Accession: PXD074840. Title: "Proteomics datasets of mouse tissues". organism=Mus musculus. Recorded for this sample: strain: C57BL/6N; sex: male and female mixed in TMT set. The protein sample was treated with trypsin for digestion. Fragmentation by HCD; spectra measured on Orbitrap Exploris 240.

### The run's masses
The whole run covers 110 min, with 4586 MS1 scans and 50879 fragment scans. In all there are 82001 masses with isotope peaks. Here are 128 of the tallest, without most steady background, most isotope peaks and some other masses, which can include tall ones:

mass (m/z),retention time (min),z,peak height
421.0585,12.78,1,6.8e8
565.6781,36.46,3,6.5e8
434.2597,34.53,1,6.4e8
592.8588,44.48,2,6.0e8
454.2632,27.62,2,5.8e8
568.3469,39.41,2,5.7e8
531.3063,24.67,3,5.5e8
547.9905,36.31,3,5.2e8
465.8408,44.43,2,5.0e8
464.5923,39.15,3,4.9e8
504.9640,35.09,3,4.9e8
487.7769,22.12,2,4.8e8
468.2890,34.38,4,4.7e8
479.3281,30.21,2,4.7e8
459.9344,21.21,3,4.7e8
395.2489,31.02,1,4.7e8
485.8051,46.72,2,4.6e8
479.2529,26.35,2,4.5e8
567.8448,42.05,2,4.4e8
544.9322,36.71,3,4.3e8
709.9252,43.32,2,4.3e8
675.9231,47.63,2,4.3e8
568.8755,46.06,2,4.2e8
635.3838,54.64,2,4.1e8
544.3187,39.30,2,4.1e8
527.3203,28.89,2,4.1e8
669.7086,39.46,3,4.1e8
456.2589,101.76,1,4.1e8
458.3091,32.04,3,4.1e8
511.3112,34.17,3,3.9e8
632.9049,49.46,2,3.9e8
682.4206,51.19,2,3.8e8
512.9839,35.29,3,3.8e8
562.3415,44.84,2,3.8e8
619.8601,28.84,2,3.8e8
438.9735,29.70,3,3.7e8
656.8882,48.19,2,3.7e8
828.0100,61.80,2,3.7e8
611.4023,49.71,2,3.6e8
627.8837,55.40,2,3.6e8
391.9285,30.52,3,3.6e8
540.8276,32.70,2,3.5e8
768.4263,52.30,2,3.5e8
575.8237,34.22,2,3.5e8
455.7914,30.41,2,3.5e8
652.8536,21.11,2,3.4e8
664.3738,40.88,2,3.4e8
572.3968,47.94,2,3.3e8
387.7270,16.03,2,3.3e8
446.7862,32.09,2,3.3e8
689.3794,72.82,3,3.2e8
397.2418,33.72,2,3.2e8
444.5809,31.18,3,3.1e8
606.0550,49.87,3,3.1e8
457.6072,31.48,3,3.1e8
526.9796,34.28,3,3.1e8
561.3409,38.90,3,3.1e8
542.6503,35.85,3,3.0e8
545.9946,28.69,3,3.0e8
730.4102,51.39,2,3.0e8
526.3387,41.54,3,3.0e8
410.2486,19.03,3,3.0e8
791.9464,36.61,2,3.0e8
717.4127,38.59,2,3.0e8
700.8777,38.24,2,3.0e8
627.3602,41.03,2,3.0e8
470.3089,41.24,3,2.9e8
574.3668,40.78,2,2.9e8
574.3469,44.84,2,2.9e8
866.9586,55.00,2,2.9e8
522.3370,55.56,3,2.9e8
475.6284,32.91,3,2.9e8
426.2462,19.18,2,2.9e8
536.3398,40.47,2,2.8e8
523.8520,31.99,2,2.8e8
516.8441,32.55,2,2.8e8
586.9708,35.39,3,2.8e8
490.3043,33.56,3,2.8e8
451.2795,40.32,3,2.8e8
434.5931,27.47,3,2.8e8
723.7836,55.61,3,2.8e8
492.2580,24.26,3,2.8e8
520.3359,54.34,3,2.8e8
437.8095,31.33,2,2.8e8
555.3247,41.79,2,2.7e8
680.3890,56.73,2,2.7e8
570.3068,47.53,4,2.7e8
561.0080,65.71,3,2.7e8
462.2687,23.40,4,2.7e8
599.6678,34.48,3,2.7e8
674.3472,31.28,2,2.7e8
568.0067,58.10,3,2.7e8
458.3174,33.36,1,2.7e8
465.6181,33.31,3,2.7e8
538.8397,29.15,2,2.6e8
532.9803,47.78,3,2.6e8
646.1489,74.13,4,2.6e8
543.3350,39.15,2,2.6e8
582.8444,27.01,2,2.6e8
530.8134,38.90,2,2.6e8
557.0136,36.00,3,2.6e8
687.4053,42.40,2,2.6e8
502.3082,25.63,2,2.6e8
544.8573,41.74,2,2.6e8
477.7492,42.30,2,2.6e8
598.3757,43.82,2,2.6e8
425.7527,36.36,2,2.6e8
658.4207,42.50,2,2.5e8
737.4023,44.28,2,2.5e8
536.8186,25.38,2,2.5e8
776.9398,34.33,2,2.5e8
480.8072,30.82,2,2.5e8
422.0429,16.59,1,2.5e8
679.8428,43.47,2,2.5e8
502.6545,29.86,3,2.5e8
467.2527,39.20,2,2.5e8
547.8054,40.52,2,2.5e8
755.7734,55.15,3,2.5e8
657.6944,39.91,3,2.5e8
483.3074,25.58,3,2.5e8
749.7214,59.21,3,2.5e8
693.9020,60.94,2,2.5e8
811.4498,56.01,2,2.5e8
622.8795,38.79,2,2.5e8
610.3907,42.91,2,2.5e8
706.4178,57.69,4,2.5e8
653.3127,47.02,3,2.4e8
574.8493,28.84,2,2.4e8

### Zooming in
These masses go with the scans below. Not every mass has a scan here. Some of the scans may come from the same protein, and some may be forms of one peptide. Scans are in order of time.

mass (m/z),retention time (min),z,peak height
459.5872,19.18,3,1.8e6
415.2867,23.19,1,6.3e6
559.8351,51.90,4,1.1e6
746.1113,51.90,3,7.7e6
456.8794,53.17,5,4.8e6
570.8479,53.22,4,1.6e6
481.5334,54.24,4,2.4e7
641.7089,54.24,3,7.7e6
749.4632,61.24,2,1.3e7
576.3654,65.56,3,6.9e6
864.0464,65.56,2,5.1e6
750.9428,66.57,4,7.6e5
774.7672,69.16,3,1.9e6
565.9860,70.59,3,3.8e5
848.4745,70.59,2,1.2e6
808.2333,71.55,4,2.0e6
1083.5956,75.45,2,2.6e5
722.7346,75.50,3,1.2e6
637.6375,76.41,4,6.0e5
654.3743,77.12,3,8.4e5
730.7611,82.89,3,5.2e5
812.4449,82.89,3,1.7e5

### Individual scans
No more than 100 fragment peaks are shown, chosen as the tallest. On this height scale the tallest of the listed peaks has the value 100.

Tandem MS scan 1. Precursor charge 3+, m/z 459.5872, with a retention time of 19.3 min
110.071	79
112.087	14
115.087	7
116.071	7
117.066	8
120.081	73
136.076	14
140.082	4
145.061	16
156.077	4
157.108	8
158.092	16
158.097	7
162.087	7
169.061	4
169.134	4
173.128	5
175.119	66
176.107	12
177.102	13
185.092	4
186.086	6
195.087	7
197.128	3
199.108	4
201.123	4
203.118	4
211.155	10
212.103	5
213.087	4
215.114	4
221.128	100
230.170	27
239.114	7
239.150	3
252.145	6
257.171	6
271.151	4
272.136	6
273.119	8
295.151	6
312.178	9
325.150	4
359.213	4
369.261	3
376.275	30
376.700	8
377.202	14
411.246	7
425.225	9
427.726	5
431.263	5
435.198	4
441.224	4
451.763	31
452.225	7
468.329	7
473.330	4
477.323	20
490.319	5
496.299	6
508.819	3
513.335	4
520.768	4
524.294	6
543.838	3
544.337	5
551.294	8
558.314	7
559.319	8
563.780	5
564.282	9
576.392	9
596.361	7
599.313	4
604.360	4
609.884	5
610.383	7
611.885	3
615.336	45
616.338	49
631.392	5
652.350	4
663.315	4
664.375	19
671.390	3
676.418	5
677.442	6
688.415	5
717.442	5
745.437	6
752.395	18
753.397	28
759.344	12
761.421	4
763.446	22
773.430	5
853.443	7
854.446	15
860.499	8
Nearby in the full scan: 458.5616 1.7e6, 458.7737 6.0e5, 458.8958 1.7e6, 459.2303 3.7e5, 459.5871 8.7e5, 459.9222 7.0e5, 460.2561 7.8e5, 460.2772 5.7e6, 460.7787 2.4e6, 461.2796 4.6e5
Fragment matches:
immonium R-NH3: 112.087
immonium Y: 136.076
tag ion: 230.170
b2: 271.151
y1: 376.275
b4: 425.225
a5: 496.299
b5: 524.294
y3: 596.361
b6: 652.350
Best hit: RNPGVQEGYK[+229.1629]
Certainty: 70%
Competing matches: n/a
Source protein: Bifunctional phosphoribosylaminoimidazole carboxylase/phosphoribosylaminoimidazole succinocarboxamide synthetase (Paics, Q9DCL9), if the peptide is right

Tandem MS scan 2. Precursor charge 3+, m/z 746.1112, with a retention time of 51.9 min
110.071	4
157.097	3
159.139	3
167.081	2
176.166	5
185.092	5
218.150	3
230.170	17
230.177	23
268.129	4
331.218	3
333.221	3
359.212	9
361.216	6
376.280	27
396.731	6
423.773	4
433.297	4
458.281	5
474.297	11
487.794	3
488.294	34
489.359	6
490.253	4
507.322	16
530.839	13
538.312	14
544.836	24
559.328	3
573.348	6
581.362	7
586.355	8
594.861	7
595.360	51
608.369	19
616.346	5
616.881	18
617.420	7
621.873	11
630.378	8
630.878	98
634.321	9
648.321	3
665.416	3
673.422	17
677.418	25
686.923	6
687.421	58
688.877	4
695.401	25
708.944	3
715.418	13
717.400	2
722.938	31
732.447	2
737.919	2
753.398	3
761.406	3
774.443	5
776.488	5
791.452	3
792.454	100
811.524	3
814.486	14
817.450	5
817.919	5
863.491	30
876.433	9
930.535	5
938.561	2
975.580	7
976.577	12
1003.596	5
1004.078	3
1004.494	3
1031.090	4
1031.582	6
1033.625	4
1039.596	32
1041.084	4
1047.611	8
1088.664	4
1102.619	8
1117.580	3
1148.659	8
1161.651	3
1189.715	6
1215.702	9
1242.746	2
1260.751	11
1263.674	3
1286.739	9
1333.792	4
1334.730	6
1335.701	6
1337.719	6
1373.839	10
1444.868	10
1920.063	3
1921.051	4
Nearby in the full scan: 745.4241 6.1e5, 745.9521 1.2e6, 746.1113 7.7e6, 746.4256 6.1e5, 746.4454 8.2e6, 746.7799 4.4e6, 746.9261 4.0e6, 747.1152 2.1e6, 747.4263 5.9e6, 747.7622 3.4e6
Fragment matches:
int(PS-CO): 157.097
int(PS-H2O): 167.081
int(PS): 185.092
a1: 333.221
b1: 361.216
y1: 376.280
y5++: 396.731
b3++: 423.773
b4++: 488.294
y2: 507.322
b5++: 544.836
b6-H2O++: 586.355
b6++: 595.360
y3: 608.369
b7-H2O++: 621.873
b7++: 630.878
b8++: 687.421
y4: 695.401
b9++: 722.938
y5-H2O: 774.443
y5: 792.454
y6: 863.491
y13++: 938.561
b4: 975.580
y7: 976.577
y8: 1047.611
b5: 1088.664
y9: 1148.659
b6: 1189.715
b7-H2O: 1242.746
b7: 1260.751
b8: 1373.839
b9: 1444.868
Best hit: [+229.1629]-MQK[+229.1629]EITALAPSTMK[+229.1629]
Certainty: 90%
Competing matches: n/a
Source protein: Actin, cytoplasmic 2 (Actg1, P63260) (or a close relative)

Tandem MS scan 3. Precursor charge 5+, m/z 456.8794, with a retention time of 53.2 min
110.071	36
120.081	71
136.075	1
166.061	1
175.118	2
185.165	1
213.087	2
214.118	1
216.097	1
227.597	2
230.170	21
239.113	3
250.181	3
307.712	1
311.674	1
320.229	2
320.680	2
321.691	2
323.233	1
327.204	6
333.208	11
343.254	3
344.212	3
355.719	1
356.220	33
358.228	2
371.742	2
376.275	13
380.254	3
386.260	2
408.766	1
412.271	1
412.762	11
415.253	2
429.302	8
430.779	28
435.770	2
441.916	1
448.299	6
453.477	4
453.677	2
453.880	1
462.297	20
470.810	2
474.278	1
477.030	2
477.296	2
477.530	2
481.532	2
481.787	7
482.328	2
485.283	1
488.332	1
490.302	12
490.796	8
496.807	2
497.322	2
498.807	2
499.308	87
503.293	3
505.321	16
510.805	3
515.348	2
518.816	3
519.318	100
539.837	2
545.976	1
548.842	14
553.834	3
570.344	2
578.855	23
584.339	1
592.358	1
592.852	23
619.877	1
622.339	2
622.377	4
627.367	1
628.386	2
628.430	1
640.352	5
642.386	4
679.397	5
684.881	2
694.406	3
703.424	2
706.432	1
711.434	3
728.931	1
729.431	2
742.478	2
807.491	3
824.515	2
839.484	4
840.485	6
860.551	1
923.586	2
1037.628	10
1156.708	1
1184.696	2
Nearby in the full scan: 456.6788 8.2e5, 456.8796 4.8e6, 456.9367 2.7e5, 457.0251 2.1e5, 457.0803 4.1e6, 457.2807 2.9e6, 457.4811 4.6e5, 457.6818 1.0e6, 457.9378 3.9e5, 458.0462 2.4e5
Fragment matches:
immonium H: 110.071
immonium F: 120.081
int(PD): 213.087
int(VN): 214.118
int(TN): 216.097
tag ion: 230.170
int(HT): 239.113
b2++: 250.181
y3++: 323.233
int(IVN): 327.204
y6+++: 333.208
b1: 343.254
b4++: 356.220
y4-NH3++: 371.742
y1: 376.275
y4++: 380.254
b5++: 412.762
y8+++: 415.253
y5++: 430.779
parent-NH3^5: 453.477
parent-NH3^5 M+1: 453.677
parent-NH3^5 M+2: 453.880
b6++: 462.297
b10+++: 474.278
b2-NH3: 482.328
int(TNLR): 485.283
y6-H2O++: 490.302
y6-NH3++: 490.796
y6++: 499.308
b7-NH3++: 510.805
y2-NH3: 515.348
b7++: 519.318
y7-H2O++: 539.837
b12+++: 545.976
y7++: 548.842
b8-NH3++: 584.339
b8++: 592.852
y8++: 622.377
y3-NH3: 628.430
b9++: 642.386
y9++: 679.397
b4-NH3: 694.406
b4: 711.434
y10++: 728.931
y4-NH3: 742.478
b5-NH3: 807.491
b5: 824.515
y5: 860.551
b6: 923.586
b7: 1037.628
a8: 1156.708
b8: 1184.696
Best hit: [+229.1629]-IRPDIVNFVHTNLRK[+229.1629]
Certainty: 99%
Competing matches: n/a
Source protein: Large ribosomal subunit protein uL4 (Rpl4, Q9D8E6)

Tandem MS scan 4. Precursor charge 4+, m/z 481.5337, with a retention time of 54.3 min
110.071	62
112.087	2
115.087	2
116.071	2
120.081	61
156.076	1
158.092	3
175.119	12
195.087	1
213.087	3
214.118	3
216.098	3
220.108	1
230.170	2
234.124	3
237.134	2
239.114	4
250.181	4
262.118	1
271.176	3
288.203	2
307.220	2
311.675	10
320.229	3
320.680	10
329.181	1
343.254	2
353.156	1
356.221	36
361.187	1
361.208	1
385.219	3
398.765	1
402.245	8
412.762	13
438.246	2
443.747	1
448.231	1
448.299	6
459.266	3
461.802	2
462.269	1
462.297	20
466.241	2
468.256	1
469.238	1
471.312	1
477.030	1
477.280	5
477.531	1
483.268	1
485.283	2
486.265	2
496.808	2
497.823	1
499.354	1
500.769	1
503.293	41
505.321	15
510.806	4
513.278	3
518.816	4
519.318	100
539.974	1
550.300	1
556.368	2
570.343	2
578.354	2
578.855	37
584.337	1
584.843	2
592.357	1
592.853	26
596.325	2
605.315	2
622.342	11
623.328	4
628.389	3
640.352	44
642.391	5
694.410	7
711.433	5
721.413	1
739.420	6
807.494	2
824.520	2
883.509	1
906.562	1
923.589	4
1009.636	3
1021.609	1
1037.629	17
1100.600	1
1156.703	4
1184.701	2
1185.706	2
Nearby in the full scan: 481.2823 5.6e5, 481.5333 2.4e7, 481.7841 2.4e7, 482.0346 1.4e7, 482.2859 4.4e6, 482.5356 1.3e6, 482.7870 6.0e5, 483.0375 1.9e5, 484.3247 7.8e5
Compared with scan 3, the neutral mass is about 357.25 Da lighter. The peaks in common include scan 3's b5++, b6, b6++, b7, b7++, b8, b8++ and b9++. Moved by the same mass, divided by the ion's charge: scan 3's y5 to 503.293 (y4 here), y6++ to 320.680 (y5++ here), y8++ to 443.747 (y7++ here), y9++ to 500.769 (y8++ here), y10++ to 550.300 (y9++ here).
Fragment matches:
immonium H: 110.071
immonium R-NH3: 112.087
immonium F: 120.081
y1-NH3: 158.092
y1: 175.119
int(PD): 213.087
int(VN): 214.118
int(TN): 216.098
tag ion: 230.170
int(NF-CO): 234.124
int(VH): 237.134
int(HT): 239.114
b2++: 250.181
int(NF): 262.118
y2-NH3: 271.176
y2: 288.203
y5-H2O++: 311.675
y5++: 320.680
int(TNL): 329.181
b1: 343.254
int(HTN): 353.156
b4++: 356.221
int(VNF): 361.187
y6-H2O++: 361.208
y3-NH3: 385.219
y3: 402.245
b5++: 412.762
y7++: 443.747
b6++: 462.297
int(HTNL): 466.241
parent-H2O++++: 477.030
parent-NH3++++: 477.280
parent-NH3++++ M+1: 477.531
y4-H2O: 485.283
y4-NH3: 486.265
b2: 499.354
y8++: 500.769
y4: 503.293
b7-NH3++: 510.806
b7++: 519.318
y9++: 550.300
b8-NH3++: 584.337
b8++: 592.853
y5-H2O: 622.342
y5-NH3: 623.328
y5: 640.352
b9++: 642.391
b4-NH3: 694.410
b4: 711.433
y6-H2O: 721.413
y6: 739.420
b5-NH3: 807.494
b5: 824.520
b6-NH3: 906.562
b6: 923.589
a7: 1009.636
b7: 1037.629
a8: 1156.703
b8: 1184.701
b8 M+1: 1185.706
Best hit: [+229.1629]-IRPDIVNFVHTNLR
Certainty: 99%
Competing matches: n/a
Source protein: Large ribosomal subunit protein uL4 (Rpl4, Q9D8E6)

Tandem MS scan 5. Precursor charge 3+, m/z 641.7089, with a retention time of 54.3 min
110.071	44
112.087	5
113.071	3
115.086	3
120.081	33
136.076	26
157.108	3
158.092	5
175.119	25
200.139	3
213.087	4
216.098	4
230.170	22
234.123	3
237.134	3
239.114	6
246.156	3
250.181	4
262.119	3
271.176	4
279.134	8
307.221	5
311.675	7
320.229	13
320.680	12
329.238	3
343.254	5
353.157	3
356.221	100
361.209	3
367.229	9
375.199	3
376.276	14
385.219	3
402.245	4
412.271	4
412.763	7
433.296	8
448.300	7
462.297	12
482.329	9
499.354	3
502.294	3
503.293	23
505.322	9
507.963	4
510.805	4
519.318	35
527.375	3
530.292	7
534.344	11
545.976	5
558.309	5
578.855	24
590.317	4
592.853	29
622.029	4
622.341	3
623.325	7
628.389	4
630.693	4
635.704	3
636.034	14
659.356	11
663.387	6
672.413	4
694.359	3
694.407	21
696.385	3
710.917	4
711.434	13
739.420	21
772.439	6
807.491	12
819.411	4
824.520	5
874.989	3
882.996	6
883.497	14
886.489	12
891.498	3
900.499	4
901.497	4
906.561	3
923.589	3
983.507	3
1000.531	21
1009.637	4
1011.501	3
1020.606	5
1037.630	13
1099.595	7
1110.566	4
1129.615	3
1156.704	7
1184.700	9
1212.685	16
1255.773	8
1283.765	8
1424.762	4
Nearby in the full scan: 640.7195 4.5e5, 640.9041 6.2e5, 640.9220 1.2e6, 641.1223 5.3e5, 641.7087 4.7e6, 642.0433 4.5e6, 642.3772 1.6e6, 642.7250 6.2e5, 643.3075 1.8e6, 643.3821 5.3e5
The same neutral mass as scan 4, at another charge and at about the same time. Shared peaks include that scan's b7++, b8, b8++, y1, y3, y4, y5++ and y6.
Fragment matches:
immonium H: 110.071
immonium R-NH3: 112.087
immonium F: 120.081
y1-H2O: 157.108
y1-NH3: 158.092
y1: 175.119
int(PD): 213.087
int(TN): 216.098
tag ion: 230.170
int(NF-CO): 234.123
int(VH): 237.134
int(HT): 239.114
b2++: 250.181
int(NF): 262.119
y2-NH3: 271.176
y5-H2O++: 311.675
y5++: 320.680
b1: 343.254
int(HTN): 353.157
b4++: 356.221
y6-H2O++: 361.209
y3-NH3: 385.219
y3: 402.245
b5++: 412.763
b6++: 462.297
b2-NH3: 482.329
b2: 499.354
y4: 503.293
b7-NH3++: 510.805
b7++: 519.318
b8++: 592.853
y5-H2O: 622.341
y5-NH3: 623.325
parent-H2O+++: 635.704
parent-NH3+++: 636.034
b4-NH3: 694.407
b10++: 710.917
b4: 711.434
y6: 739.420
b5-NH3: 807.491
b5: 824.520
y7: 886.489
b6-NH3: 906.561
b6: 923.589
y8-NH3: 983.507
y8: 1000.531
a7: 1009.637
b7-NH3: 1020.606
b7: 1037.630
y9: 1099.595
a8: 1156.704
b8: 1184.700
y10: 1212.685
a9: 1255.773
b9: 1283.765
y12: 1424.762
Best hit: [+229.1629]-IRPDIVNFVHTNLR
Certainty: 99%
Competing matches: n/a
Source protein: Large ribosomal subunit protein uL4 (Rpl4, Q9D8E6)

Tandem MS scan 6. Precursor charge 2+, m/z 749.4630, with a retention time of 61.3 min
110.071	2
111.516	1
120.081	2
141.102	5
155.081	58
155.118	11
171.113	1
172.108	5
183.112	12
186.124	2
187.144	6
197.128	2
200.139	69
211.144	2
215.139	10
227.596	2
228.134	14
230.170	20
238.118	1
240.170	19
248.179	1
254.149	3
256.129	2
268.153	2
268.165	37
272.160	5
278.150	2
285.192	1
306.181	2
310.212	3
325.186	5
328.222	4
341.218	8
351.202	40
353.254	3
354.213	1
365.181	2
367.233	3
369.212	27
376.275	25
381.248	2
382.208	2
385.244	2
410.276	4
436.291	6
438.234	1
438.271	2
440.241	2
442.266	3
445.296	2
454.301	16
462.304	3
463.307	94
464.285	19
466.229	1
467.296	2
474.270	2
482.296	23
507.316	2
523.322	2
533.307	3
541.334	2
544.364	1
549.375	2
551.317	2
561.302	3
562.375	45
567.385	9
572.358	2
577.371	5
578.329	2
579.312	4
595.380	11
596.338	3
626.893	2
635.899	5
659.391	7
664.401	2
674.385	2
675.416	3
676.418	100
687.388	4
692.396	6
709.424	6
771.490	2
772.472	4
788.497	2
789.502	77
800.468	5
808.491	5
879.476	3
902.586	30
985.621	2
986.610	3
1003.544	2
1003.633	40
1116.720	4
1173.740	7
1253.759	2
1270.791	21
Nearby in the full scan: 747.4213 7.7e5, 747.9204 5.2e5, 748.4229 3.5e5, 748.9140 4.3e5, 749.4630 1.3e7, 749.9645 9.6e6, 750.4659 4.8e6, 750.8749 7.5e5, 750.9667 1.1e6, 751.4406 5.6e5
Fragment matches:
int(PG): 155.081
int(GI): 171.113
int(IT-CO): 187.144
int(IT-H2O): 197.128
a2: 200.139
int(IP): 211.144
int(IT): 215.139
b2: 228.134
tag ion: 230.170
int(GIT-H2O): 254.149
int(IPG): 268.165
int(GIT): 272.160
int(ITL-H2O): 310.212
b3: 325.186
int(ITL): 328.222
int(LLN): 341.218
a4: 354.213
b4-NH3: 365.181
int(PGIT): 369.212
y1: 376.275
int(IPGI): 381.248
b4: 382.208
int(GITL): 385.244
int(TLLN): 442.266
y2-H2O: 445.296
y2: 463.307
int(PGITL): 482.296
y3-H2O: 544.364
y3: 562.375
b6-H2O: 578.329
b6-NH3: 579.312
int(PGITLL): 595.380
b6: 596.338
y10-H2O++: 626.893
y10++: 635.899
y4-NH3: 659.391
y4: 676.418
b7-NH3: 692.396
b7: 709.424
y5-H2O: 771.490
y5-NH3: 772.472
y5: 789.502
y6: 902.586
y7-H2O: 985.621
y7-NH3: 986.610
y7: 1003.633
y8: 1116.720
y9: 1173.740
y10-NH3: 1253.759
y10: 1270.791
Best hit: NIPGITLLNVSK[+229.1629]
Certainty: 99%
Competing matches: n/a
Source protein: Large ribosomal subunit protein uL4 (Rpl4, Q9D8E6)

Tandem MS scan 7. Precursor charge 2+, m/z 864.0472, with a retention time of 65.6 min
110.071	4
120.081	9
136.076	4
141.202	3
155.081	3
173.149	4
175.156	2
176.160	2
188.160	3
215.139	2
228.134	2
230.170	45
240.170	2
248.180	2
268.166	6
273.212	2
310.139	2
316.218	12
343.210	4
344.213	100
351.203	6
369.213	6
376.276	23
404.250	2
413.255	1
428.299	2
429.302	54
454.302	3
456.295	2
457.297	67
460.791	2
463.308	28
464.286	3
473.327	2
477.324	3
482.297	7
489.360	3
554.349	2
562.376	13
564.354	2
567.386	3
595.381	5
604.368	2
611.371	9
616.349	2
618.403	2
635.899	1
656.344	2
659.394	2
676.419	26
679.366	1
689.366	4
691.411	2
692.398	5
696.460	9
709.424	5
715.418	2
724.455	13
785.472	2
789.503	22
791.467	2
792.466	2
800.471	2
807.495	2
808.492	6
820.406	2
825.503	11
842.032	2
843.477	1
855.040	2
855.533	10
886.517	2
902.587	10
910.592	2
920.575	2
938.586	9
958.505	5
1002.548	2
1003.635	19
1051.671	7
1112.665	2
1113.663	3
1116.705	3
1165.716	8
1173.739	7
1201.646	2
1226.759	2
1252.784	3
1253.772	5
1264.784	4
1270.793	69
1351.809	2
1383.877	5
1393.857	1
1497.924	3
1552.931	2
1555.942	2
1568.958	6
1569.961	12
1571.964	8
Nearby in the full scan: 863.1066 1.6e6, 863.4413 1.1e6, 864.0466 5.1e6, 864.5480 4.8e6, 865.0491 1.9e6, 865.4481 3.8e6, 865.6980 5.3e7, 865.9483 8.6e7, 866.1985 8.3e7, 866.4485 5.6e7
Compared with scan 6, the neutral mass is about 229.17 Da heavier. The peaks in common include scan 6's y3, y4, y5, y6, y7, y9, y10 and y10++. Shifted by that mass: that scan's b2 to 457.297, b3 to 554.349, b4 to 611.371, b6 to 825.503, b7 to 938.586.
Fragment matches:
int(PG): 155.081
int(IT): 215.139
int(LN): 228.134
tag ion: 230.170
int(IPG): 268.166
a1: 316.218
b1: 344.213
int(PGIT): 369.213
y1: 376.276
a2: 429.302
b2: 457.297
y2: 463.308
int(PGITL): 482.297
b3: 554.349
y3: 562.376
int(PGITLL): 595.381
b4: 611.371
y10++: 635.899
y4-NH3: 659.394
y4: 676.419
a5: 696.460
b5: 724.455
y5: 789.503
b6-H2O: 807.495
b6: 825.503
parent-H2O++: 855.040
parent-NH3++: 855.533
y6: 902.587
a7: 910.592
b7-H2O: 920.575
b7: 938.586
y7: 1003.635
b8: 1051.671
b9: 1165.716
y9: 1173.739
y10-H2O: 1252.784
y10-NH3: 1253.772
b10: 1264.784
y10: 1270.793
b11: 1351.809
y11: 1383.877
Best hit: [+229.1629]-NIPGITLLNVSK[+229.1629]
Certainty: 99%
Competing matches: n/a
Source protein: Large ribosomal subunit protein uL4 (Rpl4, Q9D8E6)

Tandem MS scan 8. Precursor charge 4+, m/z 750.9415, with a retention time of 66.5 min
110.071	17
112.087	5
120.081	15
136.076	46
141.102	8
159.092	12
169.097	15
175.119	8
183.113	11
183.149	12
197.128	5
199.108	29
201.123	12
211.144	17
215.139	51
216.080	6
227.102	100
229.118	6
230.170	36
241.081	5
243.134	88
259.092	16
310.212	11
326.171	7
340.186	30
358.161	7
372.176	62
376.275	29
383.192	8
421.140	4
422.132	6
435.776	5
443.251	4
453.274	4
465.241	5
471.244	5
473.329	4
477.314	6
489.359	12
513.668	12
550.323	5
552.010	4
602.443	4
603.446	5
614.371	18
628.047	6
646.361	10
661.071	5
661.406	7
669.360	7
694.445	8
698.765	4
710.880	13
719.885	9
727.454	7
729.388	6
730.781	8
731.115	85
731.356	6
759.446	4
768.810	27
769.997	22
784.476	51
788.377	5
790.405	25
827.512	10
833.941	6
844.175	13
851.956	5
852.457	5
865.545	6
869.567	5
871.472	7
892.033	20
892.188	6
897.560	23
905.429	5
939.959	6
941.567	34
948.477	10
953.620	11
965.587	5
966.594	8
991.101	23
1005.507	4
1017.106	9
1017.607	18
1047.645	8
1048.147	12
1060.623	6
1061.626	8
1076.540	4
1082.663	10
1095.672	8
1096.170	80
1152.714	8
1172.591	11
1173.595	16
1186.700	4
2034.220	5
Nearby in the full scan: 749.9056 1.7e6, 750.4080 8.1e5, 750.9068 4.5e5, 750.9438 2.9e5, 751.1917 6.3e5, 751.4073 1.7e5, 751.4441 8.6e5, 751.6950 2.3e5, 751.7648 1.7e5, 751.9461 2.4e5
Fragment matches:
immonium Y: 136.076
int(LP-CO): 183.149
int(VP): 197.128
int(PE-CO): 199.108
int(EV-CO): 201.123
int(LP): 211.144
a2: 215.139
int(PE): 227.102
int(EV): 229.118
tag ion: 230.170
int(EE-H2O): 241.081
b2: 243.134
int(EE): 259.092
int(PLV): 310.212
int(EVP): 326.171
int(PEL): 340.186
int(EEV): 358.161
b3: 372.176
y1: 376.275
a4: 443.251
int(ELPL): 453.274
b4: 471.244
y4++: 477.314
y7+++: 513.668
int(PELPL): 550.323
y8+++: 552.010
y10+++: 628.047
y11+++: 661.071
y11+++ M+1: 661.406
y12+++: 698.765
y13+++: 731.115
y14+++: 768.810
y7++: 769.997
y8++: 827.512
y16+++: 844.175
y9++: 892.033
y10++: 941.567
y4: 953.620
y11++: 991.101
y12++: 1047.645
y12++ M+1: 1048.147
y5: 1082.663
y13++: 1096.170
y14++: 1152.714
Best hit: IEEVPELPLVVEDK[+229.1629]VEGYK[+229.1629]K[+229.1629]
Certainty: 99%
Competing matches: n/a
Source protein: Large ribosomal subunit protein uL4 (Rpl4, Q9D8E6)

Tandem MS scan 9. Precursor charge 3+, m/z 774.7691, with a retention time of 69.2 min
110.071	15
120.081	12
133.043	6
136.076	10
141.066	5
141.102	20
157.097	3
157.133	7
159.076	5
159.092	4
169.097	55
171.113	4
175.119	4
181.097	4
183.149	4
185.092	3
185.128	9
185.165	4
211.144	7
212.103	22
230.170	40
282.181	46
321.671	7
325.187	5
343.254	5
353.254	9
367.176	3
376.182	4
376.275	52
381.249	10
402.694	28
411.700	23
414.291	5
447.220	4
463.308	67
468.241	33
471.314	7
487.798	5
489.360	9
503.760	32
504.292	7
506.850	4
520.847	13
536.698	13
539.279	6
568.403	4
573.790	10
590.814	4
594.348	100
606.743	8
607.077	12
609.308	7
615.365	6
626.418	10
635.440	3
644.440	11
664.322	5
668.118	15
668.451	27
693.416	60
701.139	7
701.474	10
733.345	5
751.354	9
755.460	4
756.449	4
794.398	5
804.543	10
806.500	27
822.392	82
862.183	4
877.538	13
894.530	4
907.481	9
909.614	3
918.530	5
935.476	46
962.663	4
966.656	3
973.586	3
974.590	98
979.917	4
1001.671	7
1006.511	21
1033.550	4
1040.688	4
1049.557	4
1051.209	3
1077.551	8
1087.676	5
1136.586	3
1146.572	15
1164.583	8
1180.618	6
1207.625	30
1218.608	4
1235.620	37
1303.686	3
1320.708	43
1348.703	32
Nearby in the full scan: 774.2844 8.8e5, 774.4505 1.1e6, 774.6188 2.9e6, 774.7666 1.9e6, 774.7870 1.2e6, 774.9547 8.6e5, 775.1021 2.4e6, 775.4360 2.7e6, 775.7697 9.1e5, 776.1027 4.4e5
Fragment matches:
immonium C(cam): 133.043
immonium Y: 136.076
int(SA-H2O): 141.066
int(PA-CO): 141.102
int(AI-CO): 157.133
int(SA): 159.076
int(PA): 169.097
int(LP-CO): 183.149
int(AI): 185.128
int(LP): 211.144
tag ion: 230.170
int(ALP): 282.181
b6-H2O++: 367.176
b6++: 376.182
y1: 376.275
int(PALV): 381.249
b7-H2O++: 402.694
b7++: 411.700
y2: 463.308
b8++: 468.241
y7++: 487.798
b9++: 503.760
b4: 504.292
b10++: 539.279
b11-H2O++: 573.790
y3: 594.348
b12-H2O++: 609.308
b5: 664.322
y4: 693.416
b6-H2O: 733.345
b6: 751.354
a7: 794.398
y5: 806.500
b7: 822.392
y6: 877.538
a8: 907.481
b8: 935.476
y7: 974.590
b9: 1006.511
a10: 1049.557
b10: 1077.551
y8: 1087.676
a11: 1136.586
b11-H2O: 1146.572
b11: 1164.583
a12: 1207.625
b12: 1235.620
a13: 1320.708
b13: 1348.703
Best hit: RYAIC[+57.0215]SALAASALPALVMSK[+229.1629]
Certainty: 99%
Competing matches: n/a
Source protein: Large ribosomal subunit protein uL4 (Rpl4, Q9D8E6)

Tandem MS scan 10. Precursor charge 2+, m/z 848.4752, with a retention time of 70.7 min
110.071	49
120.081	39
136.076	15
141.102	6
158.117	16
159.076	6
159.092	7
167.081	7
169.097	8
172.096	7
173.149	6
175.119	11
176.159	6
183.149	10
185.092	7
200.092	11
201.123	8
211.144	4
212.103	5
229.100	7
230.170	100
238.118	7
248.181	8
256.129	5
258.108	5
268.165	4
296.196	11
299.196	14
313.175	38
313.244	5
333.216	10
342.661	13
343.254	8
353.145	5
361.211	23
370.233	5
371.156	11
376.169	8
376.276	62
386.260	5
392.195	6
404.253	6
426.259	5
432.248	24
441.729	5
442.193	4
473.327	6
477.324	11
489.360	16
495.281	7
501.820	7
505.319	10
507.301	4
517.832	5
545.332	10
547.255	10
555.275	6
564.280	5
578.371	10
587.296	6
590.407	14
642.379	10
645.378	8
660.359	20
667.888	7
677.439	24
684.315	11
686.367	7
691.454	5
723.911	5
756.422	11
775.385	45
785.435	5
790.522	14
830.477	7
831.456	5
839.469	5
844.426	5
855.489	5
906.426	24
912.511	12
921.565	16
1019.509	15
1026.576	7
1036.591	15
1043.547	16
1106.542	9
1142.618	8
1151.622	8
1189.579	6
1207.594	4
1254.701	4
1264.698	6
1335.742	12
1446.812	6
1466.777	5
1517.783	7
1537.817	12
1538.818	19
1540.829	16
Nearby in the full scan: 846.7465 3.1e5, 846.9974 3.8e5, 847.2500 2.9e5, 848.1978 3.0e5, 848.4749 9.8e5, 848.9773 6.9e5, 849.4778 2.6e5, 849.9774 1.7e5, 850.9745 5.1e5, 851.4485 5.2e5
Fragment matches:
tag ion: 230.170
a1: 333.216
b1: 361.211
y1: 376.276
a2: 404.253
b2: 432.248
y2: 489.360
b3: 545.332
y3: 590.407
b4: 660.359
y4: 677.439
b5: 775.385
y5: 790.522
parent-H2O++: 839.469
b6: 906.426
y6: 921.565
b7: 1019.509
y7: 1036.591
b8: 1106.542
y8: 1151.622
b9-H2O: 1189.579
b9: 1207.594
y9: 1264.698
y10: 1335.742
Best hit: [+229.1629]-MALDDMISTLK[+229.1629]
Certainty: 99%
Competing matches: n/a
Source protein: T-complex protein 1 subunit gamma (Cct3, P80318)

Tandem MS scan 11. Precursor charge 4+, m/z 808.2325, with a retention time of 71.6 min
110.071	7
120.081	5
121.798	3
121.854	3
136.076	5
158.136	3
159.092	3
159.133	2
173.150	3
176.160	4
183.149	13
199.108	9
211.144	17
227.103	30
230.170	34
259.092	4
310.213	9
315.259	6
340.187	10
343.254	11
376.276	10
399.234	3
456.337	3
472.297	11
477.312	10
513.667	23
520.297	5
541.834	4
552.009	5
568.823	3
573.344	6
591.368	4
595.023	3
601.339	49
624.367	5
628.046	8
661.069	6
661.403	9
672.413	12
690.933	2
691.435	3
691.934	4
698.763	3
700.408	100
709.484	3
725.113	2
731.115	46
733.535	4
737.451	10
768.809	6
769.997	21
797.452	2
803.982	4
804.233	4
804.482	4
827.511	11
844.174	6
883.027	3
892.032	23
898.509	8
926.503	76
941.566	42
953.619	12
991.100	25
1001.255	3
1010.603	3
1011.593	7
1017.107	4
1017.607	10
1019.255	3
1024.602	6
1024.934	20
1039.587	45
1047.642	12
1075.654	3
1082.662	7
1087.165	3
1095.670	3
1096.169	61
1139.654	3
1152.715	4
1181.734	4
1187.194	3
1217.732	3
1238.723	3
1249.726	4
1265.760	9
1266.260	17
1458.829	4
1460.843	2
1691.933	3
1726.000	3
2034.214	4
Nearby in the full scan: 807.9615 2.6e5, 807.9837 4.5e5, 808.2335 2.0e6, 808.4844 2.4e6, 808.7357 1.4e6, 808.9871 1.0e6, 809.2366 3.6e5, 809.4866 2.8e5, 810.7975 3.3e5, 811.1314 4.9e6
Relative to scan 8, the neutral mass is about 229.16 Da heavier. Shared peaks include that scan's y11+++, y12++, y12+++, y13++, y13+++, y14++, y14+++ and y16+++. Moved by the same mass: scan 8's b2 to 472.297, b3 to 601.339, b4 to 700.408.
Fragment matches:
immonium Y: 136.076
int(LP-CO): 183.149
int(PE-CO): 199.108
int(LP): 211.144
int(PE): 227.103
tag ion: 230.170
int(EE): 259.092
int(PLV): 310.213
a1: 315.259
int(PEL): 340.187
b1: 343.254
y1: 376.276
b2: 472.297
y4++: 477.312
y7+++: 513.667
y5++: 541.834
y8+++: 552.009
a3: 573.344
y6++: 591.368
y9+++: 595.023
b3: 601.339
y10+++: 628.046
y11+++: 661.069
y11+++ M+1: 661.403
a4: 672.413
y12+++: 698.763
b4: 700.408
y13+++: 731.115
y2: 733.535
y14+++: 768.809
y7++: 769.997
parent-NH3++++: 803.982
parent-NH3++++ M+1: 804.233
parent-NH3++++ M+2: 804.482
y8++: 827.511
y16+++: 844.174
y9-H2O++: 883.027
y9++: 892.032
a6: 898.509
b6: 926.503
y10++: 941.566
y4: 953.619
y11++: 991.100
a7: 1011.593
b7: 1039.587
y12++: 1047.642
y5: 1082.662
y13-H2O++: 1087.165
y13++: 1096.169
y14++: 1152.715
y6: 1181.734
b9: 1249.726
y16++: 1265.760
y16++ M+1: 1266.260
b13: 1691.933
Best hit: [+229.1629]-IEEVPELPLVVEDK[+229.1629]VEGYK[+229.1629]K[+229.1629]
Certainty: 99%
Competing matches: n/a
Source protein: Large ribosomal subunit protein uL4 (Rpl4, Q9D8E6)

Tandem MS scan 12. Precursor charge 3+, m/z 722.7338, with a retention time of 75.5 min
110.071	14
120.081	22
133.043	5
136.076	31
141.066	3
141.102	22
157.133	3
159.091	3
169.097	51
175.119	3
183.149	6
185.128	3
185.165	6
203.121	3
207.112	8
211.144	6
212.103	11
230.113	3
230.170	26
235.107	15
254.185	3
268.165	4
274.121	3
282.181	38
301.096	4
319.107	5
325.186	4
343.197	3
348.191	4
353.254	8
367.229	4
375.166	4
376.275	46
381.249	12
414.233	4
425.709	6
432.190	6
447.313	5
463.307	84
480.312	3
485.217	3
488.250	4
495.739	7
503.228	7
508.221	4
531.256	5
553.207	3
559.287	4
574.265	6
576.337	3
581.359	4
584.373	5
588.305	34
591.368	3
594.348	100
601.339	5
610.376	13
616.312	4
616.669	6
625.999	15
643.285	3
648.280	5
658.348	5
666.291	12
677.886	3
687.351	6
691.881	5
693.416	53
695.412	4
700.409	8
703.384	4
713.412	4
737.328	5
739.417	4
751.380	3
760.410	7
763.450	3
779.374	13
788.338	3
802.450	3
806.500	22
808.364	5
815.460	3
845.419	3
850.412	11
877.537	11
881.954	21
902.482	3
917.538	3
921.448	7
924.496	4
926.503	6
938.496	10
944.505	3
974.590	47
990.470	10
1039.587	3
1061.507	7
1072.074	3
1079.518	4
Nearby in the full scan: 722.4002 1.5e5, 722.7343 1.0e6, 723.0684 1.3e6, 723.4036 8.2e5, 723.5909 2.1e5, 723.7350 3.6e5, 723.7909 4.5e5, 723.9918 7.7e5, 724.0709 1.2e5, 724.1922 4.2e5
Compared with scan 9, this peptide measures about 156.11 Da lighter. Shared peaks include scan 9's y1, y2, y3, y4, y5, y6 and y7. Moved by the same mass: that scan's b4 to 348.191 (b3 here), b5 to 508.221 (b4 here), b7 to 666.291 (b6 here), b8 to 779.374 (b7 here), b9 to 850.412 (b8 here).
Fragment matches:
immonium C(cam): 133.043
immonium Y: 136.076
int(PA-CO): 141.102
int(AI-CO): 157.133
int(PA): 169.097
int(LP-CO): 183.149
int(AI): 185.128
a2: 207.112
int(LP): 211.144
int(AAS-H2O): 212.103
int(AAS): 230.113
tag ion: 230.170
b2: 235.107
int(IC[+57.0215]): 274.121
int(ALP): 282.181
int(C[+57.0215]SA-H2O): 301.096
int(C[+57.0215]SA): 319.107
int(SALA): 343.197
b3: 348.191
y1: 376.275
int(PALV): 381.249
int(AIC[+57.0215]S): 432.190
y2: 463.307
b4: 508.221
y3-H2O: 576.337
y3: 594.348
b6-H2O: 648.280
b6: 666.291
y4: 693.416
a7: 751.380
b7: 779.374
y5: 806.500
b8: 850.412
y6: 877.537
b9: 921.448
y7: 974.590
b10-H2O: 990.470
b11-H2O: 1061.507
b11: 1079.518
Best hit: YAIC[+57.0215]SALAASALPALVMSK[+229.1629]
Certainty: 99%
Competing matches: n/a
Source protein: Large ribosomal subunit protein uL4 (Rpl4, Q9D8E6)

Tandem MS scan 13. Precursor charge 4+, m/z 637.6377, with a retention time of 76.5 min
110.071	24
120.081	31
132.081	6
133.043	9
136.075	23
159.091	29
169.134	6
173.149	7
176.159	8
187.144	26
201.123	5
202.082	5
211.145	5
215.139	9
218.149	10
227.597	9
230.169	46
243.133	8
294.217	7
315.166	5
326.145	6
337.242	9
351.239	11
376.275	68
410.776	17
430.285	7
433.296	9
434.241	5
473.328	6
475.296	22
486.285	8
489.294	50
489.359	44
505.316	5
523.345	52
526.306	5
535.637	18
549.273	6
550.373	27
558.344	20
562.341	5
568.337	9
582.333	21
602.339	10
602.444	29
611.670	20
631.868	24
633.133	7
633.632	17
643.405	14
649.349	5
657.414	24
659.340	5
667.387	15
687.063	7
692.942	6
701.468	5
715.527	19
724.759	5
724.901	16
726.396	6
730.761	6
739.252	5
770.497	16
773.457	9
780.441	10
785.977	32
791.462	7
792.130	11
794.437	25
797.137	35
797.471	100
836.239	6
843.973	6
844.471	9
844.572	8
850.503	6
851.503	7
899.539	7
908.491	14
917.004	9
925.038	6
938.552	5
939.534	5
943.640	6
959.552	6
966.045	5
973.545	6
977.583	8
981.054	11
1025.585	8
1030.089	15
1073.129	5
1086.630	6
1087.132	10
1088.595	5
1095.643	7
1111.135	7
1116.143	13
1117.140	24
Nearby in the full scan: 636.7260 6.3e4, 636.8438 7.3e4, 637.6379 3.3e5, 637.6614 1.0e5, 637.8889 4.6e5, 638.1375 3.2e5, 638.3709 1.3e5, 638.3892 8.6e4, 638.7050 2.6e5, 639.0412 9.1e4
Fragment matches:
immonium F: 120.081
immonium W: 159.091
int(EL-CO): 215.139
tag ion: 230.169
int(EL): 243.133
b1++: 294.217
b2++: 351.239
y1: 376.275
b4++: 489.294
y2: 489.359
b9+++: 535.637
y7++: 550.373
b5++: 582.333
y3: 602.444
b11+++: 611.670
b6++: 631.868
parent-H2O++++: 633.133
y9++: 643.405
b7++: 667.387
b13+++: 687.063
y10++: 692.942
b2: 701.468
y4: 715.527
b14+++: 724.759
b8++: 724.901
y11++: 785.977
b9-NH3++: 794.437
b10-NH3++: 843.973
b10-NH3++ M+1: 844.471
y5: 844.572
y12++: 850.503
b11-NH3++: 908.491
b11++: 917.004
y6: 943.640
b12++: 973.545
b4: 977.583
y14++: 981.054
b13++: 1030.089
b14++: 1086.630
b14++ M+1: 1087.132
Best hit: [+229.1629]-K[+229.1629]NFEWVADRVELLLK[+229.1629]
Certainty: 99%
Competing matches: n/a
Source protein: Bifunctional phosphoribosylaminoimidazole carboxylase/phosphoribosylaminoimidazole succinocarboxamide synthetase (Paics, Q9DCL9)

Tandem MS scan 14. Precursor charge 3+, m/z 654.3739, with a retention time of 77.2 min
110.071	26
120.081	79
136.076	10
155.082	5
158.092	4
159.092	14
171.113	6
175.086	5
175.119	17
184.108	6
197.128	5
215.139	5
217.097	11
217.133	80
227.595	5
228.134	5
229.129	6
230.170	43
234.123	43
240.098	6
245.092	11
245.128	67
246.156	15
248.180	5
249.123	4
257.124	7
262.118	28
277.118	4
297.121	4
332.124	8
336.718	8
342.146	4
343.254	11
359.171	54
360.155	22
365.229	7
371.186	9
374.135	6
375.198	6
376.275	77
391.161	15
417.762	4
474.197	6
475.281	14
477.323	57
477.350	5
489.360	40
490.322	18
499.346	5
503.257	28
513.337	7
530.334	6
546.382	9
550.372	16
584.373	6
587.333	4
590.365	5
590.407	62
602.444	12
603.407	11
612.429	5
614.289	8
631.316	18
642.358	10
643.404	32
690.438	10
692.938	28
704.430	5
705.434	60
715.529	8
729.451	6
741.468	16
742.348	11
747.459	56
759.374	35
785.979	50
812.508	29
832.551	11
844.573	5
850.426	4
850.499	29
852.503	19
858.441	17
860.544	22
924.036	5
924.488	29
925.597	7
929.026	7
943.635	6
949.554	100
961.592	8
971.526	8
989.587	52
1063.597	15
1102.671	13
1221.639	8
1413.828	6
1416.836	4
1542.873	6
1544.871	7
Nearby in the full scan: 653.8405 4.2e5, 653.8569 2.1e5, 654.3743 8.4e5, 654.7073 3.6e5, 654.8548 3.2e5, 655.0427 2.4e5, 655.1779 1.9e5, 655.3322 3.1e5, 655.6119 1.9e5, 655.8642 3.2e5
Compared with scan 13, the neutral mass is about 586.42 Da lighter. Recurring here: scan 13's y4, y5, y6, y7++, y9++, y10++, y11++ and y12++. Shifted by that mass: that scan's b4 to 391.161 (b3 here).
Fragment matches:
immonium F: 120.081
immonium W: 159.092
tag ion: 230.170
a2: 234.123
b2-NH3: 245.092
b2: 262.118
b3-NH3: 374.135
y1: 376.275
b3: 391.161
y2: 489.360
y7++: 550.372
y3: 602.444
y9++: 643.404
y10++: 692.938
y4: 715.529
y11++: 785.979
y5: 844.573
y12++: 850.499
y13++: 924.036
y6: 943.635
Best hit: NFEWVADRVELLLK[+229.1629]
Certainty: 99%
Competing matches: n/a
Source protein: Bifunctional phosphoribosylaminoimidazole carboxylase/phosphoribosylaminoimidazole succinocarboxamide synthetase (Paics, Q9DCL9)
Likely interfering peptide: [+229.1629]-LFLSGLELVQQGAEAR (3+, m/z 654.04): y1 175.119, y2 246.156, y3 375.198, b2 490.322, y5 503.257, b3 603.407, y6 631.316, b4 690.438, b5 747.459, y7 759.374, y8 858.441, b6 860.544, y9 971.526, b7 989.587, b8 1102.671

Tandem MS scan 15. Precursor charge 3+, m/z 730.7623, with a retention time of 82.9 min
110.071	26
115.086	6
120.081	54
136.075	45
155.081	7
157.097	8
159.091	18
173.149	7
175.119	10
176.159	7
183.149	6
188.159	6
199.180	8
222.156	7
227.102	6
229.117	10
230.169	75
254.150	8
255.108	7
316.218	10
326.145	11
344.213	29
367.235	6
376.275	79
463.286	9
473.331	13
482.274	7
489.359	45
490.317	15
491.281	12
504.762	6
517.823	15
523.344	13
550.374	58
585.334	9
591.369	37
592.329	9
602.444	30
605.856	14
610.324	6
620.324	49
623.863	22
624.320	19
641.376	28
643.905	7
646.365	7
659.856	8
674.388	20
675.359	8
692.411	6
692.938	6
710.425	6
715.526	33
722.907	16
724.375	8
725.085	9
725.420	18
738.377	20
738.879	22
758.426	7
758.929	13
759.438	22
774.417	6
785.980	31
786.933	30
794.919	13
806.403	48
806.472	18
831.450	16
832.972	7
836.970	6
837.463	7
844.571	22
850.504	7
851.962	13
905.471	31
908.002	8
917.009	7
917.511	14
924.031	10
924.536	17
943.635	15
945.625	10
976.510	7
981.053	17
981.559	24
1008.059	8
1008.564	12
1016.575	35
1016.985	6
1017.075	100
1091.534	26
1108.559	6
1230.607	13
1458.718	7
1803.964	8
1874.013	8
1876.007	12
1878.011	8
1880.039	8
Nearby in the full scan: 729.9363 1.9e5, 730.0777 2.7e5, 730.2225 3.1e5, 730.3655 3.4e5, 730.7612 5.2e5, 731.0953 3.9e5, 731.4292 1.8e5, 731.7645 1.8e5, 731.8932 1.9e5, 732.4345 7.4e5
Relative to scan 14, the neutral mass is about 229.17 Da heavier. Shared peaks include scan 14's y4, y5, y6, y7++, y10++, y11++, y12++ and y13++. Shifted by that mass: that scan's b2 to 491.281, b3 to 620.324.
Fragment matches:
immonium F: 120.081
immonium W: 159.091
int(VE): 229.117
tag ion: 230.169
a1: 316.218
b1: 344.213
y1: 376.275
a2: 463.286
y2: 489.359
b2: 491.281
y7++: 550.374
a3: 592.329
y3: 602.444
b3: 620.324
b8++: 624.320
y10++: 692.938
y4: 715.526
parent-NH3+++: 725.085
parent-NH3+++ M+1: 725.420
b10++: 738.377
b10++ M+1: 738.879
y11++: 785.980
b11++: 794.919
b4: 806.403
y5: 844.571
y12++: 850.504
b5: 905.471
b13++: 908.002
y13++: 924.031
y13++ M+1: 924.536
y6: 943.635
b6: 976.510
b7: 1091.534
b8-NH3: 1230.607
b10-NH3: 1458.718
Best hit: [+229.1629]-NFEWVADRVELLLK[+229.1629]
Certainty: 99%
Competing matches: n/a
Source protein: Bifunctional phosphoribosylaminoimidazole carboxylase/phosphoribosylaminoimidazole succinocarboxamide synthetase (Paics, Q9DCL9)

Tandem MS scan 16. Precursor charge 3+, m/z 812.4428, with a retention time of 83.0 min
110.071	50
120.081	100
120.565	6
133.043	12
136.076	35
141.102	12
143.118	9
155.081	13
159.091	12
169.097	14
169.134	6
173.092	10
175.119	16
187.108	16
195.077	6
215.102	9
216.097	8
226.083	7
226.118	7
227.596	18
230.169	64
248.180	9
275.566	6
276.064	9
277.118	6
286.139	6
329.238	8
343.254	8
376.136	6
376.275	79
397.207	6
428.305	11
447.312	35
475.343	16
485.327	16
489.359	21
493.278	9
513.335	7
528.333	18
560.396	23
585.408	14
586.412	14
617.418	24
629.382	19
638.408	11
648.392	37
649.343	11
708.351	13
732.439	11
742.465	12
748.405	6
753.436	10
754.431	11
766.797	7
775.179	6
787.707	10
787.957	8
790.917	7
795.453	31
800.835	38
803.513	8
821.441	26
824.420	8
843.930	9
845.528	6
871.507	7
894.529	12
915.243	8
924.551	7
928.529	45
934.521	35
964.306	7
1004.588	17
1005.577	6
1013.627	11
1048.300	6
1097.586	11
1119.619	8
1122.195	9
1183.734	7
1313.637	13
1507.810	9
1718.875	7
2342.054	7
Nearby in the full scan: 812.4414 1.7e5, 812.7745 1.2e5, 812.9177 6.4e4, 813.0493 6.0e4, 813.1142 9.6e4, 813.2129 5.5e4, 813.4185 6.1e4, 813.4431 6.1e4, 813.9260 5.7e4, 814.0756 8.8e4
Fragment matches:
immonium F: 120.081
y1: 175.119
tag ion: 230.169
int(LADP): 397.207
b3: 528.333
y5: 585.408
b4: 629.382
b5: 742.465
y7: 803.513
b7: 928.529
y9: 1004.588
y10: 1119.619
Best hit: [+229.1629]-GIQTLADPGSFDSNAFALLLR
Certainty: 90%
Competing matches: n/a
Source protein: COMM domain-containing protein 3 (Commd3, Q63829)

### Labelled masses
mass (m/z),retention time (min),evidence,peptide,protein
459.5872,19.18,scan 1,RNPGVQEGYK[+229.1629] (uncertain),"Paics, if the peptide is right"
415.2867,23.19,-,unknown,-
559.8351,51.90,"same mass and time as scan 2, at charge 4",[+229.1629]-MQK[+229.1629]EITALAPSTMK[+229.1629],Actg1 (or a close relative)
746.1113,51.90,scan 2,[+229.1629]-MQK[+229.1629]EITALAPSTMK[+229.1629],Actg1 (or a close relative)
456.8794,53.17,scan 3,[+229.1629]-IRPDIVNFVHTNLRK[+229.1629],Rpl4
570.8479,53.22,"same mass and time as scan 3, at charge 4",[+229.1629]-IRPDIVNFVHTNLRK[+229.1629],Rpl4
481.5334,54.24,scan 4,[+229.1629]-IRPDIVNFVHTNLR,Rpl4
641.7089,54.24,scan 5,[+229.1629]-IRPDIVNFVHTNLR,Rpl4
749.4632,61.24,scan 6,NIPGITLLNVSK[+229.1629],Rpl4
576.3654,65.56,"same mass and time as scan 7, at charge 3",[+229.1629]-NIPGITLLNVSK[+229.1629],Rpl4
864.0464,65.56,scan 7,[+229.1629]-NIPGITLLNVSK[+229.1629],Rpl4
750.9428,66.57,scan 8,IEEVPELPLVVEDK[+229.1629]VEGYK[+229.1629]K[+229.1629],Rpl4
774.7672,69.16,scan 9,RYAIC[+57.0215]SALAASALPALVMSK[+229.1629],Rpl4
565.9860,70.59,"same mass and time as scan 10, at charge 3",[+229.1629]-MALDDMISTLK[+229.1629],Cct3
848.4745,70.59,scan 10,[+229.1629]-MALDDMISTLK[+229.1629],Cct3
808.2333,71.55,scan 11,[+229.1629]-IEEVPELPLVVEDK[+229.1629]VEGYK[+229.1629]K[+229.1629],Rpl4
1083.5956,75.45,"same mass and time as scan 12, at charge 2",YAIC[+57.0215]SALAASALPALVMSK[+229.1629],Rpl4
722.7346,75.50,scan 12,YAIC[+57.0215]SALAASALPALVMSK[+229.1629],Rpl4
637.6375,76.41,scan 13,[+229.1629]-K[+229.1629]NFEWVADRVELLLK[+229.1629],Paics
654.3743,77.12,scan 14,NFEWVADRVELLLK[+229.1629],Paics
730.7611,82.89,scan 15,[+229.1629]-NFEWVADRVELLLK[+229.1629],Paics
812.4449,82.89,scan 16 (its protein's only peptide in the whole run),[+229.1629]-GIQTLADPGSFDSNAFALLLR,Commd3 (rests on one peptide)

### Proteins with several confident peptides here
- Scans 3, 4, 5, 6, 7, 8, 9, 11 and 12: 6 peptides of Large ribosomal subunit protein uL4 (Rpl4, Q9D8E6). These scans cover residues 32-46, 121-140, 144-163 and 223-234 of its 419 residues.
- Scans 13, 14 and 15: 2 peptides of Bifunctional phosphoribosylaminoimidazole carboxylase/phosphoribosylaminoimidazole succinocarboxamide synthetase (Paics, Q9DCL9). These scans cover residues 247-261 of its 425 residues. Scan 1 may belong here too.